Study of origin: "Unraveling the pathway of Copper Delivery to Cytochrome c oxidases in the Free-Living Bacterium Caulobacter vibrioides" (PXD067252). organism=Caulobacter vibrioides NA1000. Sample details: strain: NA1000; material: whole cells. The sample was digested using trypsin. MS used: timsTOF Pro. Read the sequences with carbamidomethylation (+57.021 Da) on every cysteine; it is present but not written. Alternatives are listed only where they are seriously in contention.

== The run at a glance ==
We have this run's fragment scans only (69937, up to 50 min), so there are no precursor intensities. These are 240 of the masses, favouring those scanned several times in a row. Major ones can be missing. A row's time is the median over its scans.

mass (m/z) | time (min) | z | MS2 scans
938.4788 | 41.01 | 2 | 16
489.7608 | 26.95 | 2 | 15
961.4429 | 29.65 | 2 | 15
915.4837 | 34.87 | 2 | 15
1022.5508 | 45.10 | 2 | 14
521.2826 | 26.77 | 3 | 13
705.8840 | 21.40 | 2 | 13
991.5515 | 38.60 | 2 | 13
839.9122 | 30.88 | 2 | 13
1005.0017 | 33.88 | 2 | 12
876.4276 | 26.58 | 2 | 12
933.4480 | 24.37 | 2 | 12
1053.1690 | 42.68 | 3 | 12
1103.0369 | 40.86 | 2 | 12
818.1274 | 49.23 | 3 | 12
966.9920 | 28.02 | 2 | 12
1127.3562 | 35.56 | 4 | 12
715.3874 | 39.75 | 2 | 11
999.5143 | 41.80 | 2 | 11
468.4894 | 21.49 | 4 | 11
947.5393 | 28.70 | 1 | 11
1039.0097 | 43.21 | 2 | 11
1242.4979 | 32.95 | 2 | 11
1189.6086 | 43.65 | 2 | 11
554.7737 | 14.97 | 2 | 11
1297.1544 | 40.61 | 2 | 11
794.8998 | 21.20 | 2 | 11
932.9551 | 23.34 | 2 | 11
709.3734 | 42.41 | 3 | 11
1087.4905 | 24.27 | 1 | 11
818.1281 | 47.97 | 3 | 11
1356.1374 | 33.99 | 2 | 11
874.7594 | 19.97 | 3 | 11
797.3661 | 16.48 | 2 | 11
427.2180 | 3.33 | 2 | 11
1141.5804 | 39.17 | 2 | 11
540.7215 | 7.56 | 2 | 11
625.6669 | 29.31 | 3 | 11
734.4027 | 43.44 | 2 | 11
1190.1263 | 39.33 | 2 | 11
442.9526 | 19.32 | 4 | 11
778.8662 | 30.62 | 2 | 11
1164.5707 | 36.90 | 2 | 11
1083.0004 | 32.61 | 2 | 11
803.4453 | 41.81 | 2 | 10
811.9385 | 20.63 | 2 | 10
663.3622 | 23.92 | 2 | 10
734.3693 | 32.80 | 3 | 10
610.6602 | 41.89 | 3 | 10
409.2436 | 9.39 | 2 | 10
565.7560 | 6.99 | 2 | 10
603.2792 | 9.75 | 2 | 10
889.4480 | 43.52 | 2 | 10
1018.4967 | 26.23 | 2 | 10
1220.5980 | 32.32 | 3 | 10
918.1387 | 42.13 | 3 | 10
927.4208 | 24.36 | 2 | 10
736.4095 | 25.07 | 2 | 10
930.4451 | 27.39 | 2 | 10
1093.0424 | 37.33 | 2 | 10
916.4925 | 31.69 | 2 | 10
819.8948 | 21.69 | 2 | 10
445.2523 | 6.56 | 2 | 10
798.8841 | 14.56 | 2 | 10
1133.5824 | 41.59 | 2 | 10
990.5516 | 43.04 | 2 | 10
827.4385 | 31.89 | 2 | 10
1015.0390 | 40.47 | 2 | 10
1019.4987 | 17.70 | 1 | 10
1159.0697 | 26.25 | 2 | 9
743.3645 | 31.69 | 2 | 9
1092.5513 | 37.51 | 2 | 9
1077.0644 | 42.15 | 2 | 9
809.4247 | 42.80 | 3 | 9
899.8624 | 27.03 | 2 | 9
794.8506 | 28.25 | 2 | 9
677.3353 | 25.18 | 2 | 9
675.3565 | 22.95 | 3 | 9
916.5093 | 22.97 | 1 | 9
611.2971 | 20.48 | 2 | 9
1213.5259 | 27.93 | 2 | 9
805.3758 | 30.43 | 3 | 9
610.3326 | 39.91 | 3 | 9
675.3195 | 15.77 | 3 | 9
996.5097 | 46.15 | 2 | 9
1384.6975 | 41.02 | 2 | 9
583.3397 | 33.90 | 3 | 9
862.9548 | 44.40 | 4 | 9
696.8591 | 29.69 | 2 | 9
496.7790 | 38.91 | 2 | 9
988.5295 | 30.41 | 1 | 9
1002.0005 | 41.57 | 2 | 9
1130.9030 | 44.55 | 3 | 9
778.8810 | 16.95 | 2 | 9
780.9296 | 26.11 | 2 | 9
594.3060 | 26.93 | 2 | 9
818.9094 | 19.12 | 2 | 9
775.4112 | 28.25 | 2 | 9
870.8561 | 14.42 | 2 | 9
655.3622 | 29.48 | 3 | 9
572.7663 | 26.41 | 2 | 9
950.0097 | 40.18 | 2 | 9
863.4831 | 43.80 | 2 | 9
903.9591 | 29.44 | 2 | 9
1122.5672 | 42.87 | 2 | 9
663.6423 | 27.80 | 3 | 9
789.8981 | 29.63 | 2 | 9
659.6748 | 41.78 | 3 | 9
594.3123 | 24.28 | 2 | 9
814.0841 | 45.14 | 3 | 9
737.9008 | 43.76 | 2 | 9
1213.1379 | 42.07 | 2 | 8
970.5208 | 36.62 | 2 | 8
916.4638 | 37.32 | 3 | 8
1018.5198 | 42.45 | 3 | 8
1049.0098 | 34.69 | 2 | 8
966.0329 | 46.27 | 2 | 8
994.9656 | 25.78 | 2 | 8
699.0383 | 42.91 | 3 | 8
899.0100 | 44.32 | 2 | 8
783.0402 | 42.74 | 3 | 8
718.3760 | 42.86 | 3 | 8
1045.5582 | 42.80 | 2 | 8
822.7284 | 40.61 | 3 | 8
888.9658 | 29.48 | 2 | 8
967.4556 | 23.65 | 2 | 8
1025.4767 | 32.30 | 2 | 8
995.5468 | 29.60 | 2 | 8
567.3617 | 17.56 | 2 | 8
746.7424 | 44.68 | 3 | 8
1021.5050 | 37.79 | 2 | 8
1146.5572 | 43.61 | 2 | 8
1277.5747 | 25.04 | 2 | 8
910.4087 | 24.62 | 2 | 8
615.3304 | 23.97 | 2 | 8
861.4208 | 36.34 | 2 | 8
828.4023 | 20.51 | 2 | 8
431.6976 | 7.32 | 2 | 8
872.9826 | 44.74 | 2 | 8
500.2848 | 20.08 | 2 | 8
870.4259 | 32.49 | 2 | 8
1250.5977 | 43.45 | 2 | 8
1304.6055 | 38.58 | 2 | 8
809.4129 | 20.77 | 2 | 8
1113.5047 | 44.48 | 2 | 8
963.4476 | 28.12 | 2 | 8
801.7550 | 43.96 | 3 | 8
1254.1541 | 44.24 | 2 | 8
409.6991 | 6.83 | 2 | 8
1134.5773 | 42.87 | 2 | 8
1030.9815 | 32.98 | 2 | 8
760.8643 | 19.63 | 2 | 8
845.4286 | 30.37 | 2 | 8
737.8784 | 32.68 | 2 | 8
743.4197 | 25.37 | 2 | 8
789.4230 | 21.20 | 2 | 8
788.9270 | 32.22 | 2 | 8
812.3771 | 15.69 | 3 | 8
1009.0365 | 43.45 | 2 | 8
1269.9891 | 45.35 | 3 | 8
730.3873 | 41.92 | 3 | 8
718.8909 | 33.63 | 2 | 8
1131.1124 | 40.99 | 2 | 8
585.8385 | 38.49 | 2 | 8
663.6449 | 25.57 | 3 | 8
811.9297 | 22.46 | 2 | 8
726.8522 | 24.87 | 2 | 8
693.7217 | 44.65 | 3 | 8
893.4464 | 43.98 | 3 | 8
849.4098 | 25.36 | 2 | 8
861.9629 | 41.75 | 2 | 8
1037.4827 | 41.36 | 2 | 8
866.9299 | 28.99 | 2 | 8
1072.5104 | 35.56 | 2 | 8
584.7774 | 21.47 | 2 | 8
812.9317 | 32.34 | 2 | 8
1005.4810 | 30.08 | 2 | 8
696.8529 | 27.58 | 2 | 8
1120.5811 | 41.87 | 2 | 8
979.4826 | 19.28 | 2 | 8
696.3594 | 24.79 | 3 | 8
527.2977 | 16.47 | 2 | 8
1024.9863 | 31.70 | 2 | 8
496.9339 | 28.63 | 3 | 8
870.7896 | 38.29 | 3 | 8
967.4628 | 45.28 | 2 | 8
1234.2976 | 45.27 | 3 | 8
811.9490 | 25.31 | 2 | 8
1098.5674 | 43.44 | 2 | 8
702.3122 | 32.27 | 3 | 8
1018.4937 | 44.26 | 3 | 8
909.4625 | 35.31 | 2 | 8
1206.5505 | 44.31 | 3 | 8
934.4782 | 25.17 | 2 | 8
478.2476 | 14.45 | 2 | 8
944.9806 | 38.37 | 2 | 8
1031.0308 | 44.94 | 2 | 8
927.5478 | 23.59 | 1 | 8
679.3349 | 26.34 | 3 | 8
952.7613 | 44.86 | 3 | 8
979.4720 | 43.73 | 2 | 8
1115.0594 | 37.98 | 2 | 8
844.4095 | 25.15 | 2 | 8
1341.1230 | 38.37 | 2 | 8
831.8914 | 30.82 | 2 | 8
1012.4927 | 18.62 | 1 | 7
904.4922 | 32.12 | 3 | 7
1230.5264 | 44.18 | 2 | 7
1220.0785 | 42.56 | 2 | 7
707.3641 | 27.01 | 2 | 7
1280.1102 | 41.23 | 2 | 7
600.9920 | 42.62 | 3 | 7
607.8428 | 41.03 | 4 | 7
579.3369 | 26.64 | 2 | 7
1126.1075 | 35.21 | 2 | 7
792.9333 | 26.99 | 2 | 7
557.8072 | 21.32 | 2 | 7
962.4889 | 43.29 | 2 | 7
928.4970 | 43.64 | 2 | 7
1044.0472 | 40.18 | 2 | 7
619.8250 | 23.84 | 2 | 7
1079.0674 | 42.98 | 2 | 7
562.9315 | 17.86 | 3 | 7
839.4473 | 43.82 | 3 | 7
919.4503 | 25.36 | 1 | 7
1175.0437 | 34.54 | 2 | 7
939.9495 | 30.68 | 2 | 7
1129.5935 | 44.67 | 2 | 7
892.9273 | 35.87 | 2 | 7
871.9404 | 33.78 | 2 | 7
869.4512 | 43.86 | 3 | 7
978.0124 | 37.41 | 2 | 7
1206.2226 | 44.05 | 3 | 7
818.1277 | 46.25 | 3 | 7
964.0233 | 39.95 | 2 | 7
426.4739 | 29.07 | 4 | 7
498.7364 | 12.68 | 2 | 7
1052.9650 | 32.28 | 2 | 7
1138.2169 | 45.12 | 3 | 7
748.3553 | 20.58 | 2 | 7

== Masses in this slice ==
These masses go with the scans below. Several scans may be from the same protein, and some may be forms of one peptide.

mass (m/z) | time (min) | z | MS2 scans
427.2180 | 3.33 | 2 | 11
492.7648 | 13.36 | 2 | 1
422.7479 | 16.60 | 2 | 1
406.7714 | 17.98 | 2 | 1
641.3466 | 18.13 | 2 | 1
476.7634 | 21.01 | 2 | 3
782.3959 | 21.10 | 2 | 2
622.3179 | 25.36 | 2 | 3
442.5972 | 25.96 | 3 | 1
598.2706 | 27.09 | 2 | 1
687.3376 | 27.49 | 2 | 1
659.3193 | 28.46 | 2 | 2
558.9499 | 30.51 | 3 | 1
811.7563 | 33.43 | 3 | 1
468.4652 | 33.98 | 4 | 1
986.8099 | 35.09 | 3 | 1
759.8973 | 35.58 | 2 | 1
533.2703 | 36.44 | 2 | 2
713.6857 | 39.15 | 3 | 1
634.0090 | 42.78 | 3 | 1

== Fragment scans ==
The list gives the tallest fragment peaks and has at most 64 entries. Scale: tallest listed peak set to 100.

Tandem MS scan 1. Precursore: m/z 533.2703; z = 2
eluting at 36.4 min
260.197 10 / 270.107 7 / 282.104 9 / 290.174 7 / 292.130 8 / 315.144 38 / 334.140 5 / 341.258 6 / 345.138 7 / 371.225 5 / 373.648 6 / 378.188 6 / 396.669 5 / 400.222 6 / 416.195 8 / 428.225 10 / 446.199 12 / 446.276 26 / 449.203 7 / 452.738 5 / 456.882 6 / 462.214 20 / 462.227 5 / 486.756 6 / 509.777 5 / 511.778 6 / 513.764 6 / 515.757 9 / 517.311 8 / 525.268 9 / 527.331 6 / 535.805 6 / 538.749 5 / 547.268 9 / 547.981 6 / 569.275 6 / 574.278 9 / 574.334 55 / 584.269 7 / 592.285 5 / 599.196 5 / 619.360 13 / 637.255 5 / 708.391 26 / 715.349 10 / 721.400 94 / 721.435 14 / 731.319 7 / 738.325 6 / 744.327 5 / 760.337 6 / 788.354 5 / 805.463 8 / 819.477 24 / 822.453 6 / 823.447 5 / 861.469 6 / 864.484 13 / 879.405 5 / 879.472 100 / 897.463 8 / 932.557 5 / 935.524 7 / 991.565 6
Peak identities: 260.197 -> y2 +IK, 446.276 -> y3 +W, 517.311 -> y4 +A, 574.334 -> y5 +G, 721.400 -> y6 +F, 822.453 -> y7 +T, 879.472 -> y8 +G, 345.138 -> b4, 861.469 -> y8-H2O, 315.144 -> int(GAW), 428.225 -> int(GAWI), 462.214 -> int(FGAW)
ID: GEGTFGAWIK, probability 99%

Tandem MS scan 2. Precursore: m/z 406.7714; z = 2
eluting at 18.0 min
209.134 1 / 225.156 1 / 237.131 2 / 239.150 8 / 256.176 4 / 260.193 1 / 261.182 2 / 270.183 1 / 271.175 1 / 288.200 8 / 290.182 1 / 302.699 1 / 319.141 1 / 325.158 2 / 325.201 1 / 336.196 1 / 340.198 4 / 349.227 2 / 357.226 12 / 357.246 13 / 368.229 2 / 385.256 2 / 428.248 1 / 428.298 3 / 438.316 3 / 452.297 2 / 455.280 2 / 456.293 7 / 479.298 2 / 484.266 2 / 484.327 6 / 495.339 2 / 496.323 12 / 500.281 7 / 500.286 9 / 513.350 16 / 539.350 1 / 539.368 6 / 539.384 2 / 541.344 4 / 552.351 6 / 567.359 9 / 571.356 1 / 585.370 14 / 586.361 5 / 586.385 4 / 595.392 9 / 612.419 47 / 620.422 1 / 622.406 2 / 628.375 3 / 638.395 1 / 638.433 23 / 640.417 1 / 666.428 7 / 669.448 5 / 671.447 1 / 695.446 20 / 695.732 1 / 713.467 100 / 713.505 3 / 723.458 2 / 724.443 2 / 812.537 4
Peak identities: 357.246 -> y3 +PLK, 513.350 -> y4 +R, 612.419 -> y5 +V, 713.467 -> y6 +T, 456.293 -> b4, 666.428 -> b6 +PL, 495.339 -> y4-H2O, 496.323 -> y4-NH3, 595.392 -> y5-NH3, 325.201 -> b6-NH3^2, 428.298 -> a4, 638.433 -> a6, 812.537 -> precursor, 256.176 -> int(VR), 357.226 -> int(TVR)
ID: VTVRPLK, probability 99%

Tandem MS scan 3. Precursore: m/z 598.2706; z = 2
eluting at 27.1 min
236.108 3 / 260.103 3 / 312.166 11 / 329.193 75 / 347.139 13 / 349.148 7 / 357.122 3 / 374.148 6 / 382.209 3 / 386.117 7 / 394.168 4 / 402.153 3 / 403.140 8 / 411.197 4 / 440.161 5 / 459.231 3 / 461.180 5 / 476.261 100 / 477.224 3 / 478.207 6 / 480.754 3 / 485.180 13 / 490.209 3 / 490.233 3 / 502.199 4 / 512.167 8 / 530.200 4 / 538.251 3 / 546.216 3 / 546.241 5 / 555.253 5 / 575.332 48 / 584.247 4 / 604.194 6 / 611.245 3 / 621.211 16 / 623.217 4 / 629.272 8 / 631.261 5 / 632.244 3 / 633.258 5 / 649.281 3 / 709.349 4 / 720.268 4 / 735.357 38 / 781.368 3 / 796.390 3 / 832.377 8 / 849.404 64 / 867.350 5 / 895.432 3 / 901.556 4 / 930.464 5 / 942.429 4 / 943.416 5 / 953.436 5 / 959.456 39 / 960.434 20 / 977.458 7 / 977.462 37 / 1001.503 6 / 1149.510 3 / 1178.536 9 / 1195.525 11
Peak identities: 329.193 -> y3 +PGR, 476.261 -> y4 +F, 575.332 -> y5 +V, 735.357 -> y6 +C, 849.404 -> y7 +N, 977.462 -> y8 +Q, 347.139 -> b3 +SMQ, 461.180 -> b4 +N, 621.211 -> b5 +C, 867.350 -> b7 +VF, 312.166 -> y3-NH3, 459.231 -> y4-NH3, 832.377 -> y7-NH3, 960.434 -> y8-NH3, 546.241 -> y9-NH3^2, 374.148 -> int(MQN), 403.140 -> int(QNC)
ID: SMQNCVFPGR, probability 99%

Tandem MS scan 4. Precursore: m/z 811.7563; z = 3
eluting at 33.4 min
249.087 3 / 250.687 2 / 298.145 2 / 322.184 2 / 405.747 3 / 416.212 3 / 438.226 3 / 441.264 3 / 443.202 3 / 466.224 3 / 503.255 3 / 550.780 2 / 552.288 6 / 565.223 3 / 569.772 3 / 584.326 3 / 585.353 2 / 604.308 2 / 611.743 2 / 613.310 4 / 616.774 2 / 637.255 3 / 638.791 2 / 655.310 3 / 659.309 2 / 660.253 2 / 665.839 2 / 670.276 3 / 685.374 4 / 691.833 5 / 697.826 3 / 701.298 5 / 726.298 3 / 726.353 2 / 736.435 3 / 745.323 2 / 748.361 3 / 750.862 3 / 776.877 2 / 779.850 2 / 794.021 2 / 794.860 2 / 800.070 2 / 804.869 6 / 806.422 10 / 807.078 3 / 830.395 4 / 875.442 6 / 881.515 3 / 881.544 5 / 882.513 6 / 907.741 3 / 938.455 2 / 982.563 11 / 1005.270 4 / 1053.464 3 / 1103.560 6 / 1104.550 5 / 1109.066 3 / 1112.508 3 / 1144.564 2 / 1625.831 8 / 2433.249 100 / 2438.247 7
Peak identities: 405.747 -> y7^2, 881.515 -> y8 +A, 441.264 -> y8^2, 982.563 -> y9 +T, 584.326 -> y11^2 +NA, 613.310 -> b6, 875.442 -> b8 +VY, 438.226 -> b8^2, 1103.560 -> b10 +LD, 552.288 -> b10^2, 726.353 -> b13^2 +YNA, 776.877 -> b14^2 +T
ID: NASRPSVYLDYNATAPLRPEAK, probability 90%

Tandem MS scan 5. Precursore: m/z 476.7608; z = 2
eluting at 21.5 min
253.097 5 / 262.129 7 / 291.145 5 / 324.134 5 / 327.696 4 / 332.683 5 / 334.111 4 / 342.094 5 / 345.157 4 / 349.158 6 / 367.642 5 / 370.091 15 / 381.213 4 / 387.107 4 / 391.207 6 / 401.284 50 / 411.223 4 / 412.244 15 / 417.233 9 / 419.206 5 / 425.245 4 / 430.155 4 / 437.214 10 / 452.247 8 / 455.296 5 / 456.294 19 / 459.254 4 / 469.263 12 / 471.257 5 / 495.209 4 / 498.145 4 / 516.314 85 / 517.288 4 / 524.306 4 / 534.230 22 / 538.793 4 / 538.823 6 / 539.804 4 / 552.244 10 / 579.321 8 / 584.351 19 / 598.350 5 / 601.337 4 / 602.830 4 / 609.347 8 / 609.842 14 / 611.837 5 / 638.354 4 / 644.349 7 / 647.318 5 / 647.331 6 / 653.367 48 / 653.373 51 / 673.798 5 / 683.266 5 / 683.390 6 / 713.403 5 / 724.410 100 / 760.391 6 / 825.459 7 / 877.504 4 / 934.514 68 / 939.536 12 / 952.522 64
Peak identities: 401.284 -> y3 +ILR, 516.314 -> y4 +D, 653.373 -> y5 +H, 724.410 -> y6 +A, 412.244 -> y7^2 +V, 437.214 -> b4, 552.244 -> b5 +D, 419.206 -> b4-H2O, 534.230 -> b5-H2O, 647.318 -> b6-H2O, 952.522 -> precursor
ID: EVAHDILR, probability 90%

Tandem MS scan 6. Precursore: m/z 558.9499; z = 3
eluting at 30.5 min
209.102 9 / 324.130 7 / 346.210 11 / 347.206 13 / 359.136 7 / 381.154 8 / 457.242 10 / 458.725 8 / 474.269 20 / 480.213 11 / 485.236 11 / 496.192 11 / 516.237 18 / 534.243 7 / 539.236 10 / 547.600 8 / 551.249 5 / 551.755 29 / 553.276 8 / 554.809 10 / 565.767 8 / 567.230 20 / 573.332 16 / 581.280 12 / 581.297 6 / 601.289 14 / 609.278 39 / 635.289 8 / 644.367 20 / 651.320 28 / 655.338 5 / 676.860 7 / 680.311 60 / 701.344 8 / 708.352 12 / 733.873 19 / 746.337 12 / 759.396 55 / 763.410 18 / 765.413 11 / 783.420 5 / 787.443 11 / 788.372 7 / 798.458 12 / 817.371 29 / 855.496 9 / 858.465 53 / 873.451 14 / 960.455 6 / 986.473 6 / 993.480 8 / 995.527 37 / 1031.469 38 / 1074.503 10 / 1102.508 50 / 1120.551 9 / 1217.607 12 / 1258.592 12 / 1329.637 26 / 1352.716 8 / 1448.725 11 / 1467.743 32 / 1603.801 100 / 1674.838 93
Peak identities: 346.210 -> y4, 474.269 -> y5 +Q, 573.332 -> y6 +V, 644.367 -> y7 +A, 759.396 -> y8 +D, 858.465 -> y9 +V, 995.527 -> y10 +H, 554.809 -> y11^2 +L, 733.873 -> y14^2 +DGW, 1603.801 -> y15 +H, 209.102 -> b2 +AH, 324.130 -> b3 +D, 381.154 -> b4 +G, 567.230 -> b5 +W, 680.311 -> b6 +L, 817.371 -> b7 +H, 458.725 -> b8^2 +V, 1031.469 -> b9 +D, 516.237 -> b9^2, 1102.508 -> b10 +A, 551.755 -> b10^2, 601.289 -> b11^2 +V, 1329.637 -> b12 +Q, 457.242 -> y5-NH3, 1448.725 -> y14-H2O, 539.236 -> a5, 553.276 -> precursor-NH3^3, 1674.838 -> precursor, 359.136 -> int(DGW), 496.192 -> int(HDGW)
ID: AHDGWLHVDAVQAAGK, probability 99%

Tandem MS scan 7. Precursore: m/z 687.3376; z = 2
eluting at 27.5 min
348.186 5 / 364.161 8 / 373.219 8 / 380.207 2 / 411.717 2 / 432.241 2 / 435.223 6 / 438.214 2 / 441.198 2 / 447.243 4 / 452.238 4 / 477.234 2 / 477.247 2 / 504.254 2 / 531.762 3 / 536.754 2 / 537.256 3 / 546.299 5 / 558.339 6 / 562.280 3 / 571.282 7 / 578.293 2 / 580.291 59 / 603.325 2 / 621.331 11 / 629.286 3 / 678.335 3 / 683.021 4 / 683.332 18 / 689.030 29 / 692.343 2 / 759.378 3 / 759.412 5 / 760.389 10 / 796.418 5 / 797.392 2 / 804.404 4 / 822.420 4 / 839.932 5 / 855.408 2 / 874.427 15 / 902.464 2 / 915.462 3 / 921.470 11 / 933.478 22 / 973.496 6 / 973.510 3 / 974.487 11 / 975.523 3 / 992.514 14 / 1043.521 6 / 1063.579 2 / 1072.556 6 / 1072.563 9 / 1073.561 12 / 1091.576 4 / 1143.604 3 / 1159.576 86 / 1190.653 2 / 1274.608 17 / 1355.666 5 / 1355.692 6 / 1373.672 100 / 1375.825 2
Peak identities: 348.186 -> y4, 435.223 -> y5 +S, 683.332 -> y7 +TF, 796.418 -> y8 +L, 933.478 -> y9 +H, 531.762 -> y10^2 +E, 1159.576 -> y11 +P, 580.291 -> y11^2, 1274.608 -> y12 +D, 441.198 -> b4, 915.462 -> y9-H2O, 571.282 -> y11-H2O^2, 629.286 -> y12-NH3^2, 678.335 -> precursor-H2O^2, 1373.672 -> precursor, 364.161 -> int(PEH), 477.247 -> int(PEHL), 578.293 -> int(PEHLT)
ID: VDPEHLTFSSGGK, probability 99%

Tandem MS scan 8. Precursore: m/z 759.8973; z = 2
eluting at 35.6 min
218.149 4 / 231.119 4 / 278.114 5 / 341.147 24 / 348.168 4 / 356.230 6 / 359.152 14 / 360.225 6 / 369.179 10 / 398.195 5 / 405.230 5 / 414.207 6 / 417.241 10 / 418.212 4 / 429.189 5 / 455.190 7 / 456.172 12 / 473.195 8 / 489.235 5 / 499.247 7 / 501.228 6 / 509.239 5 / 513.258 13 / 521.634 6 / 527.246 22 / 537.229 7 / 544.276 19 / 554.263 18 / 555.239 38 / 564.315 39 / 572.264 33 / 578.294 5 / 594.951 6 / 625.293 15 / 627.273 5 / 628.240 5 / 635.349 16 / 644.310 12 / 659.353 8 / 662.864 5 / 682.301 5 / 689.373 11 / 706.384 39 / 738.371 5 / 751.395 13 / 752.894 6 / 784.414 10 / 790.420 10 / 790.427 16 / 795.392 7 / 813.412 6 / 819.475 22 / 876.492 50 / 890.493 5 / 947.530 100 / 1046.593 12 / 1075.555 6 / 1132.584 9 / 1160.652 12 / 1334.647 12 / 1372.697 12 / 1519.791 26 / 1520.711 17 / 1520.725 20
Peak identities: 218.149 -> y2 +AK, 360.225 -> y4 +AA, 417.241 -> y5 +G, 564.315 -> y6 +F, 635.349 -> y7 +A, 706.384 -> y8 +A, 819.475 -> y9 +I, 876.492 -> y10 +G, 947.530 -> y11 +A, 1046.593 -> y12 +V, 1160.652 -> y13 +N, 359.152 -> b4, 473.195 -> b5 +N, 572.264 -> b6 +V, 813.412 -> b9 +AGI, 1372.697 -> b16, 689.373 -> y8-NH3, 341.147 -> b4-H2O, 455.190 -> b5-H2O, 456.172 -> b5-NH3, 554.263 -> b6-H2O, 555.239 -> b6-NH3, 625.293 -> b7-H2O, 795.392 -> b9-H2O, 751.395 -> precursor-NH3^2
ID: AGTENVAGIAAFGAAAK, probability 99%

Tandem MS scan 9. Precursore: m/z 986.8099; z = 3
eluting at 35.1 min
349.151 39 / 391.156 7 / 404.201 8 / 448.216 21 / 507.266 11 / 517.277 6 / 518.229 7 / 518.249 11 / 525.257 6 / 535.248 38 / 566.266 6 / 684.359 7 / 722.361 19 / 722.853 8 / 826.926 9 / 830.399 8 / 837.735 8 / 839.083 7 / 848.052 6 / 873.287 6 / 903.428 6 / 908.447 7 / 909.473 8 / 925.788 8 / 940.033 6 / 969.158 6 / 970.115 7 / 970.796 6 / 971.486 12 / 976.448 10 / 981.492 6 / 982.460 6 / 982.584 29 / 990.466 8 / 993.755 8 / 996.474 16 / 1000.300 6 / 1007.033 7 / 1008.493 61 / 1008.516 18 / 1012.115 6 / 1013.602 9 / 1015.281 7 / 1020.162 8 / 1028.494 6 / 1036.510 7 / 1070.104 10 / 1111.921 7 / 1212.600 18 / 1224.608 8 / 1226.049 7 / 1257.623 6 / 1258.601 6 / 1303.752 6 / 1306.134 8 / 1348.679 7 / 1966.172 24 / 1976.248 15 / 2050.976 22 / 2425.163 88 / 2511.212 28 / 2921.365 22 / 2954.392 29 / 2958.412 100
Peak identities: 990.466 -> y18^2, 2050.976 -> y19 +A, 1212.600 -> y22^2 +PLY, 2511.212 -> y23 +S, 349.151 -> b3 +ANY, 448.216 -> b4 +V, 535.248 -> b5 +S, 908.447 -> b8 +PLY, 518.229 -> b5-NH3, 2958.412 -> precursor
ID: ANYVSPLYAPDGTALTEDKPGDHPHHR, probability 60%

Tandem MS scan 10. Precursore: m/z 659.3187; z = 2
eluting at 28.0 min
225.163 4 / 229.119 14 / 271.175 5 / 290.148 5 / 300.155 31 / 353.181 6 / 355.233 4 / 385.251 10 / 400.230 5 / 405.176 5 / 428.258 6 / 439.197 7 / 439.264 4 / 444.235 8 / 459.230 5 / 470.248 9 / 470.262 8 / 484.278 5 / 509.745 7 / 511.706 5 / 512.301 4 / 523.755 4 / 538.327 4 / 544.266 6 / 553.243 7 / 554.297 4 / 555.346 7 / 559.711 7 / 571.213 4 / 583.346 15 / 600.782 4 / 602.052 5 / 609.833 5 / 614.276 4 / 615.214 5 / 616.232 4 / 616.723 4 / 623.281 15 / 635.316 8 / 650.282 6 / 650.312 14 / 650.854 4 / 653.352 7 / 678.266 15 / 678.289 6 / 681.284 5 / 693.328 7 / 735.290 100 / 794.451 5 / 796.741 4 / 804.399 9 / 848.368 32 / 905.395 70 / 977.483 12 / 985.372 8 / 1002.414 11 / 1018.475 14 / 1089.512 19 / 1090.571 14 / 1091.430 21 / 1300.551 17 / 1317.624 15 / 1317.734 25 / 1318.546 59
Peak identities: 290.148 -> y2 +DR, 405.176 -> y3 +D, 678.266 -> y6 +GSE, 735.290 -> y7 +G, 848.368 -> y8 +L, 905.395 -> y9 +G, 1018.475 -> y10 +L, 509.745 -> y10^2, 1089.512 -> y11 +A, 229.119 -> b2 +VE, 300.155 -> b3 +A, 470.262 -> b5 +LG, 583.346 -> b6 +L, 600.782 -> y12-H2O^2, 555.346 -> a6, 650.312 -> precursor-H2O^2, 1317.624 -> precursor, 355.233 -> int(ALGL)
ID: VEALGLGGSEDDR, probability 99%

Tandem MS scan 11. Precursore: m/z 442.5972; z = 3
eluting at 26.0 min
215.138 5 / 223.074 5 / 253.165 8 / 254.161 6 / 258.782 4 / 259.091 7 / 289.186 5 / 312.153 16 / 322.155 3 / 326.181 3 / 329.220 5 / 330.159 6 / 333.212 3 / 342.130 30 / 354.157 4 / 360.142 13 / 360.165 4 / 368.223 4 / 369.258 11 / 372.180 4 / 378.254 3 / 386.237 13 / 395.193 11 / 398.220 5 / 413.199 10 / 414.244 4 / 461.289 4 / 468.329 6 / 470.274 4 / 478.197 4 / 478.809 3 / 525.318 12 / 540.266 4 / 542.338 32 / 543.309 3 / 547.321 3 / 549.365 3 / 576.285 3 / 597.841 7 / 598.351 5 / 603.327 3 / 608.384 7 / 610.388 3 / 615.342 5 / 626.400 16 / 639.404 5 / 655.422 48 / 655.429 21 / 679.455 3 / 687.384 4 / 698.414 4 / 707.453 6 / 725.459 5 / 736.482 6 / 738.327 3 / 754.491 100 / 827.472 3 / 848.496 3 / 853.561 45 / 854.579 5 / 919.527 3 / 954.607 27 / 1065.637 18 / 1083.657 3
Peak identities: 289.186 -> y3 +AAK, 386.237 -> y4 +P, 542.338 -> y5 +R, 655.422 -> y6 +I, 754.491 -> y7 +V, 853.561 -> y8 +V, 954.607 -> y9 +T, 1083.657 -> y10 +E, 372.180 -> b3 +LEE, 525.318 -> y5-NH3, 1065.637 -> y10-H2O, 597.841 -> y11-H2O^2, 215.138 -> a2, 254.161 -> int(RP), 259.091 -> int(EE), 369.258 -> int(VIR), 468.329 -> int(VVIR)
ID: LEETVVIRPAAK, probability 99%

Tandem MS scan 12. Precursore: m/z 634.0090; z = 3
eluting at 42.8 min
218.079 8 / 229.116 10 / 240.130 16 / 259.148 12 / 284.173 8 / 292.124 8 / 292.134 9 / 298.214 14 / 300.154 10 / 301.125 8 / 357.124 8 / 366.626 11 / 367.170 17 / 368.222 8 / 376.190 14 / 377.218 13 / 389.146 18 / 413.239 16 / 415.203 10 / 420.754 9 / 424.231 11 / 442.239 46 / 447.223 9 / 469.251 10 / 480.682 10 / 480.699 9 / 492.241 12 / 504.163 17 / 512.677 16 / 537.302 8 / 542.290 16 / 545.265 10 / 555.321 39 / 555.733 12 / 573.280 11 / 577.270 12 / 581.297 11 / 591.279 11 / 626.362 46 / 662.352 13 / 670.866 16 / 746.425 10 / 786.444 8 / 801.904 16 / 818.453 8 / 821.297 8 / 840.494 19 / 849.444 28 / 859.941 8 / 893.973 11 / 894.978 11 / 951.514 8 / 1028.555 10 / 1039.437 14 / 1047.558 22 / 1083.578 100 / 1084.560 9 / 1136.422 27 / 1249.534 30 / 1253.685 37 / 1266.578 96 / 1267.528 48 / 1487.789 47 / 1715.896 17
Peak identities: 284.173 -> y2 +HK, 442.239 -> y4 +SA, 555.321 -> y5 +L, 626.362 -> y6 +A, 840.494 -> y8 +TL, 420.754 -> y8^2, 1083.578 -> y11 +GAD, 542.290 -> y11^2, 1253.685 -> y13 +GL, 670.866 -> y14^2 +S, 1487.789 -> y15 +F, 801.904 -> y16^2 +D, 1715.896 -> y17 +I, 893.973 -> y18^2 +A, 298.214 -> b3 +IAI, 413.239 -> b4 +D, 424.231 -> y4-H2O, 469.251 -> y9-H2O^2, 662.352 -> y14-NH3^2, 849.444 -> y17-H2O^2, 300.154 -> int(AID), 447.223 -> int(AIDF)
ID: IAIDFSGLGADTLALSAHK, probability 99%

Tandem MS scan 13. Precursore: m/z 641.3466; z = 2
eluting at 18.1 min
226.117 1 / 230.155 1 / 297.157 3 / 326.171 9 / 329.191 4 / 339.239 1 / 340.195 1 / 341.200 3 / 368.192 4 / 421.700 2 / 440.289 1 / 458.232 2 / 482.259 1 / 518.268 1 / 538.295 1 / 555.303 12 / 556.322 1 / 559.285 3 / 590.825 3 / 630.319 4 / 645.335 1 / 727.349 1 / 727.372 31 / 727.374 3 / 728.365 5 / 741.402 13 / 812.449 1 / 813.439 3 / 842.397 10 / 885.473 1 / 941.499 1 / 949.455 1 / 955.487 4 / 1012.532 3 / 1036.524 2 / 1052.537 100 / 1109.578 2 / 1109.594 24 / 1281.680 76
Peak identities: 329.191 -> y3 +PGR, 458.232 -> y4 +E, 559.285 -> y5 +T, 630.319 -> y6 +A, 727.374 -> y7 +P, 842.397 -> y8 +D, 421.700 -> y8^2, 955.487 -> y9 +L, 1052.537 -> y10 +P, 590.825 -> y11^2 +K, 440.289 -> b4, 555.303 -> b5 +D, 518.268 -> y10-NH3^2, 538.295 -> b5-NH3, 1281.680 -> precursor, 326.171 -> int(PLD), 339.239 -> int(KPL)
ID: TKPLDPATEPGR, probability 99%

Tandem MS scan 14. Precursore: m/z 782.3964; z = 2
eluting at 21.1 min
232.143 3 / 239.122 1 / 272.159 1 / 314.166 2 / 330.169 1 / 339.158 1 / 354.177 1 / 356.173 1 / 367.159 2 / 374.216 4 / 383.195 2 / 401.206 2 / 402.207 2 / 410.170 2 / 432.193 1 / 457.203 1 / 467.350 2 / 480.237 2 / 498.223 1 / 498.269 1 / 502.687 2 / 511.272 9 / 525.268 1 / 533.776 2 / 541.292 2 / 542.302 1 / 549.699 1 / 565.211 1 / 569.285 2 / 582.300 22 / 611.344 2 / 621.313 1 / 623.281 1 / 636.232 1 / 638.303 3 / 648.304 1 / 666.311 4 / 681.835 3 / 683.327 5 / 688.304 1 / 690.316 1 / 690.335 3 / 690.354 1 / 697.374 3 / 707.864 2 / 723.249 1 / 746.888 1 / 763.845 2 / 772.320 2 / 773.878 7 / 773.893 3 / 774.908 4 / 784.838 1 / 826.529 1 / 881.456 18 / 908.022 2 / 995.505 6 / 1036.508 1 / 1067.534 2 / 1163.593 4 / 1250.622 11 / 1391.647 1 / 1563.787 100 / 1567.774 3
Peak identities: 232.143 -> y2 +GR, 374.216 -> y4 +AA, 511.272 -> y5 +H, 697.374 -> y7 +SV, 881.456 -> y9 +PS, 995.505 -> y10 +N, 533.776 -> y11^2 +A, 1163.593 -> y12 +P, 582.300 -> y12^2, 1250.622 -> y13 +S, 690.335 -> y14^2 +E, 746.888 -> y15^2 +L, 314.166 -> b3 +ALE, 401.206 -> b4 +S, 569.285 -> b6 +PA, 683.327 -> b7 +N, 525.268 -> y11-NH3^2, 681.835 -> y14-NH3^2, 383.195 -> b4-H2O, 480.237 -> b5-H2O, 666.311 -> b7-NH3, 1036.508 -> b11-NH3, 773.878 -> precursor-NH3^2, 1563.787 -> precursor, 330.169 -> int(LES)
ID: ALESPANPSSVHAAGR, probability 99%

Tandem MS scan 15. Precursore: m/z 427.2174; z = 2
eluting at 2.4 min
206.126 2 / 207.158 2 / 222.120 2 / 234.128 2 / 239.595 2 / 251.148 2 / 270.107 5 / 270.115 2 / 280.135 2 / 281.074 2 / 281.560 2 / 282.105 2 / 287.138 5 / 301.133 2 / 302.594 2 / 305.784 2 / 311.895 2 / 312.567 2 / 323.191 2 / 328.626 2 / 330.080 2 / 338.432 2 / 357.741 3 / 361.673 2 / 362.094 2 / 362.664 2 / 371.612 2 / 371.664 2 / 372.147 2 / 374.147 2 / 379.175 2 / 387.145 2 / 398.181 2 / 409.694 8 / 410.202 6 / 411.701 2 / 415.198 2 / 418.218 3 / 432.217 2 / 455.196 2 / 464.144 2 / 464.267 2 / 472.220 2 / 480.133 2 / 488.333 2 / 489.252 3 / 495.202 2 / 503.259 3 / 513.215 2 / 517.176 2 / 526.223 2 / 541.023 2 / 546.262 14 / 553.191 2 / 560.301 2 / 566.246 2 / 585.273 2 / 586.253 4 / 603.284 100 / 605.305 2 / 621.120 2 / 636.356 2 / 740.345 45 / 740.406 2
Peak identities: 432.217 -> y3 +QER, 546.262 -> y5 +GG, 603.284 -> y6 +G, 740.345 -> y7 +H, 251.148 -> b2 +LH, 287.138 -> y2-NH3, 415.198 -> y3-NH3, 472.220 -> y4-NH3, 585.273 -> y6-H2O, 586.253 -> y6-NH3, 361.673 -> y7-H2O^2, 418.218 -> precursor-H2O^2
ID: LHGGGQER, probability 98%

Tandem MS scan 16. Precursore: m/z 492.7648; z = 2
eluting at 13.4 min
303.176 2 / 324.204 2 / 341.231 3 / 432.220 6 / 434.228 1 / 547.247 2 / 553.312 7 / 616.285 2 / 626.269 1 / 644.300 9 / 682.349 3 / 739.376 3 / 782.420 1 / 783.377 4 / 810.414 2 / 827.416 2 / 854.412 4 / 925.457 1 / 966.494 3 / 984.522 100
Peak identities: 303.176 -> y3 +GAR, 432.220 -> y4 +E, 547.247 -> y5 +D, 644.300 -> y6 +P, 341.231 -> b3 +LAR, 553.312 -> b5 +PD, 682.349 -> b6 +E, 739.376 -> b7 +G, 810.414 -> b8 +A, 783.377 -> y7-NH3, 854.412 -> y8-NH3, 324.204 -> b3-NH3, 782.420 -> a8, 984.522 -> precursor
ID: LARPDEGAR, probability 99%

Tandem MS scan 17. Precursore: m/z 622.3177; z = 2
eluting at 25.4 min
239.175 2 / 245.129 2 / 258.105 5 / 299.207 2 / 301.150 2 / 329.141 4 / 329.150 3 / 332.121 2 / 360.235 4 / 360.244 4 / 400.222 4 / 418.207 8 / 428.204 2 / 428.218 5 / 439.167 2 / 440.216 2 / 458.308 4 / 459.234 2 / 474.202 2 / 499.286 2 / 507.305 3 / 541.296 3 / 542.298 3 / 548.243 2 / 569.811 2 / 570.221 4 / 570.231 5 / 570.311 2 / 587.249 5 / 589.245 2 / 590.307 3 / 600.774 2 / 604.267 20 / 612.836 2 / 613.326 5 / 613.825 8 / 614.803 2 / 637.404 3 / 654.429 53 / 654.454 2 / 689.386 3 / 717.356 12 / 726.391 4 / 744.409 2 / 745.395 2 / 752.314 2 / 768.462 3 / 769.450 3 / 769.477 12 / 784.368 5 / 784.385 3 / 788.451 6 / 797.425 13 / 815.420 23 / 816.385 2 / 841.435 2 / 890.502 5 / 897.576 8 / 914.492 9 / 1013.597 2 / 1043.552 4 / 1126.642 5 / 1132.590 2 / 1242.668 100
Peak identities: 418.207 -> y4, 604.267 -> y6 +GE, 717.356 -> y7 +L, 1043.552 -> y11, 258.105 -> b3 +AEG, 329.150 -> b4 +A, 428.218 -> b5 +V, 587.249 -> y6-NH3, 301.150 -> a4, 400.222 -> a5
ID: AEGAVVLGEGADR, probability 90%

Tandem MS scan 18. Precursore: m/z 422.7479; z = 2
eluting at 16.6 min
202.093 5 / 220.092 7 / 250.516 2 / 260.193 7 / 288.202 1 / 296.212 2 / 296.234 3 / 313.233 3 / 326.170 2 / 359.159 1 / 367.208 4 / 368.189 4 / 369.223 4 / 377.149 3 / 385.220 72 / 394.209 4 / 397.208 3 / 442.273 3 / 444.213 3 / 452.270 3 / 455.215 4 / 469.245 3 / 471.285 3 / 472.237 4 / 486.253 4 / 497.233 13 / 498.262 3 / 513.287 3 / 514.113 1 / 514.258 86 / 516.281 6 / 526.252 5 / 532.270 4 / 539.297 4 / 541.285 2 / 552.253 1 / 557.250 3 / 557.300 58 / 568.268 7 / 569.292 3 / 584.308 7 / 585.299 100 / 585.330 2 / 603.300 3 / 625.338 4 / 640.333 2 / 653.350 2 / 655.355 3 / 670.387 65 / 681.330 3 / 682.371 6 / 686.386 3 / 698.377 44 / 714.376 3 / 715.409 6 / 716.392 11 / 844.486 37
Peak identities: none
ID: unassigned

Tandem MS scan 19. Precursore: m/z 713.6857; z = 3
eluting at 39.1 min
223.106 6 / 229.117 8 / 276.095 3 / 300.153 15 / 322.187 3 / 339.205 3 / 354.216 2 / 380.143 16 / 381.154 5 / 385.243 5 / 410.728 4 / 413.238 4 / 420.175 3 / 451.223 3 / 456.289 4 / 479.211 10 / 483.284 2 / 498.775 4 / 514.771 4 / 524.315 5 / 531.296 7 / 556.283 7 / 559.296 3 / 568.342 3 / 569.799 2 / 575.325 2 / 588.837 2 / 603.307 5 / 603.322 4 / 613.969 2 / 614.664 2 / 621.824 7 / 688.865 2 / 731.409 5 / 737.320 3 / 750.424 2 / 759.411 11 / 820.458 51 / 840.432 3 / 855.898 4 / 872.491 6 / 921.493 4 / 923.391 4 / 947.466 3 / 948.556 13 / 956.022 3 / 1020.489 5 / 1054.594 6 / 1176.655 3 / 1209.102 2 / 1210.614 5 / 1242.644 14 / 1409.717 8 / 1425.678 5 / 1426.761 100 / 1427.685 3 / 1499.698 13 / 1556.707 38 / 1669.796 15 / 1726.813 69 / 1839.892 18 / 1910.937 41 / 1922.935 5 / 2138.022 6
Against scan 10, this peptide measures about 821.41 Da heavier. Recurring here: that scan's b2 and b3. Moved by the same mass: that scan's y6 to 1499.698 (y14 here), y7 to 1556.707 (y15 here), y8 to 1669.796 (y16 here), y9 to 1726.813 (y17 here), y10 to 1839.892 (y18 here).
Peak identities: 840.432 -> y8, 498.775 -> y9^2 +R, 556.283 -> y10^2 +D, 1499.698 -> y14, 1556.707 -> y15 +G, 1669.796 -> y16 +L, 1726.813 -> y17 +G, 1839.892 -> y18 +L, 613.969 -> y18^3, 1910.937 -> y19 +A, 1020.489 -> y20^2 +E, 229.117 -> b2 +VE, 300.153 -> b3 +A, 413.238 -> b4 +L, 947.466 -> y19-NH3^2, 385.243 -> a4
ID: VEALGLGGSEDDRGFGGFSIR, probability 99%

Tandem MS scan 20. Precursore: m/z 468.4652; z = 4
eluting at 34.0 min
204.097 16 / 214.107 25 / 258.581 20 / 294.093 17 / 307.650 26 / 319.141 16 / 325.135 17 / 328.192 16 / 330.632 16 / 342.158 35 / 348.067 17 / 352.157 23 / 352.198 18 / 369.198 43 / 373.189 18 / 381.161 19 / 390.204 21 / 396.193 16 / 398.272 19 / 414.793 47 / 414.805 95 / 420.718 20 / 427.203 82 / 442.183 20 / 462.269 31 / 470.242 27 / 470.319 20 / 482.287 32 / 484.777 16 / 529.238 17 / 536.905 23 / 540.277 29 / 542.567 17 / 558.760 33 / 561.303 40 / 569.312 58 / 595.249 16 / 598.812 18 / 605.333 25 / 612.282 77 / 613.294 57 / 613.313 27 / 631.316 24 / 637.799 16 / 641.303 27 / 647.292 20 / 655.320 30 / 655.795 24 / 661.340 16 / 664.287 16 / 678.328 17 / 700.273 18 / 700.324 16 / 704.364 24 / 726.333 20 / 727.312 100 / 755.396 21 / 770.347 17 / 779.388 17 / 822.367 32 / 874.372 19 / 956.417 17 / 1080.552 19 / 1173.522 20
Peak identities: 427.203 -> y3 +HDR, 214.107 -> y3^2, 612.282 -> y6 +GGA, 727.312 -> y7 +D, 874.372 -> y8 +F, 558.760 -> y10^2 +LE, 1173.522 -> y11 +G, 655.795 -> y12^2 +H, 822.367 -> y15^2 +DAF, 595.249 -> y6-NH3, 647.292 -> y12-NH3^2, 396.193 -> b5-H2O
ID: AGVDAFHGLEFDGGAHDR, probability 90%

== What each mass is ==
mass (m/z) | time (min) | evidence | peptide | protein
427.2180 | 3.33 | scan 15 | LHGGGQER | Cysteine desulfurase (A0A0H3CAQ6)
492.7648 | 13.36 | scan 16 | LARPDEGAR | RNA polymerase sigma factor (A0A0H3C794)
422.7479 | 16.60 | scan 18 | unknown | -
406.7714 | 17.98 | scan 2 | VTVRPLK | Methane oxygenase, PmoA family (A0A0H3C711)
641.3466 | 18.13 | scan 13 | TKPLDPATEPGR | Methane oxygenase, PmoA family (A0A0H3C711)
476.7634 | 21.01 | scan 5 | EVAHDILR | DUF2336 domain-containing protein (A0A0H3CC06)
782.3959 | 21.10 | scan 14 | ALESPANPSSVHAAGR | Cysteine desulfurase (A0A0H3CAQ6)
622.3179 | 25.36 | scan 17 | AEGAVVLGEGADR | Cysteine desulfurase (A0A0H3CAQ6)
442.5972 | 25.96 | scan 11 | LEETVVIRPAAK | Methane oxygenase, PmoA family (A0A0H3C711)
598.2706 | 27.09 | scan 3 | SMQNCVFPGR | Methane oxygenase, PmoA family (A0A0H3C711)
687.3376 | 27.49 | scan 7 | VDPEHLTFSSGGK | Methane oxygenase, PmoA family (A0A0H3C711)
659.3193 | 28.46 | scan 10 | VEALGLGGSEDDR | Methane oxygenase, PmoA family (A0A0H3C711)
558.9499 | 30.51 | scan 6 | AHDGWLHVDAVQAAGK | Cysteine desulfurase (A0A0H3CAQ6)
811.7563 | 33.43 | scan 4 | NASRPSVYLDYNATAPLRPEAK | Cysteine desulfurase (A0A0H3CAQ6)
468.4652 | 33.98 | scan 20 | AGVDAFHGLEFDGGAHDR | DUF2336 domain-containing protein (A0A0H3CC06)
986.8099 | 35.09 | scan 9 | ANYVSPLYAPDGTALTEDKPGDHPHHR (uncertain) | Methane oxygenase, PmoA family (A0A0H3C711), if the peptide is right
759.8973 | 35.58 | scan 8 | AGTENVAGIAAFGAAAK | Cysteine desulfurase (A0A0H3CAQ6)
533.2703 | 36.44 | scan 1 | GEGTFGAWIK | RNA polymerase sigma factor (A0A0H3C794)
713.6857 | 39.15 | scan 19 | VEALGLGGSEDDRGFGGFSIR | Methane oxygenase, PmoA family (A0A0H3C711)
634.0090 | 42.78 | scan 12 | IAIDFSGLGADTLALSAHK | Cysteine desulfurase (A0A0H3CAQ6)

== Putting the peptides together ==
- Scans 1 and 16: 2 peptides of RNA polymerase sigma factor (CCNA_01721, A0A0H3C794). These scans cover residues 74-83 and 181-189 of its 194 residues.
- Scans 2, 3, 7, 10, 11, 13 and 19: 7 peptides of Methane oxygenase, PmoA family (CCNA_01600, A0A0H3C711). These scans cover residues 53-64, 159-165, 181-201, 203-215, 266-275 and 288-299 of its 302 residues. Scan 9 may belong here too.
- Scans 4, 6, 8, 12, 14, 15 and 17: 7 peptides of Cysteine desulfurase (CCNA_01941, A0A0H3CAQ6). These scans cover residues 2-23, 29-44, 166-200, 222-229, 233-249 and 274-286 of its 379 residues.
- Scans 5 and 20: 2 peptides of DUF2336 domain-containing protein (CCNA_02408, A0A0H3CC06). These scans cover residues 47-54 and 318-335 of its 377 residues.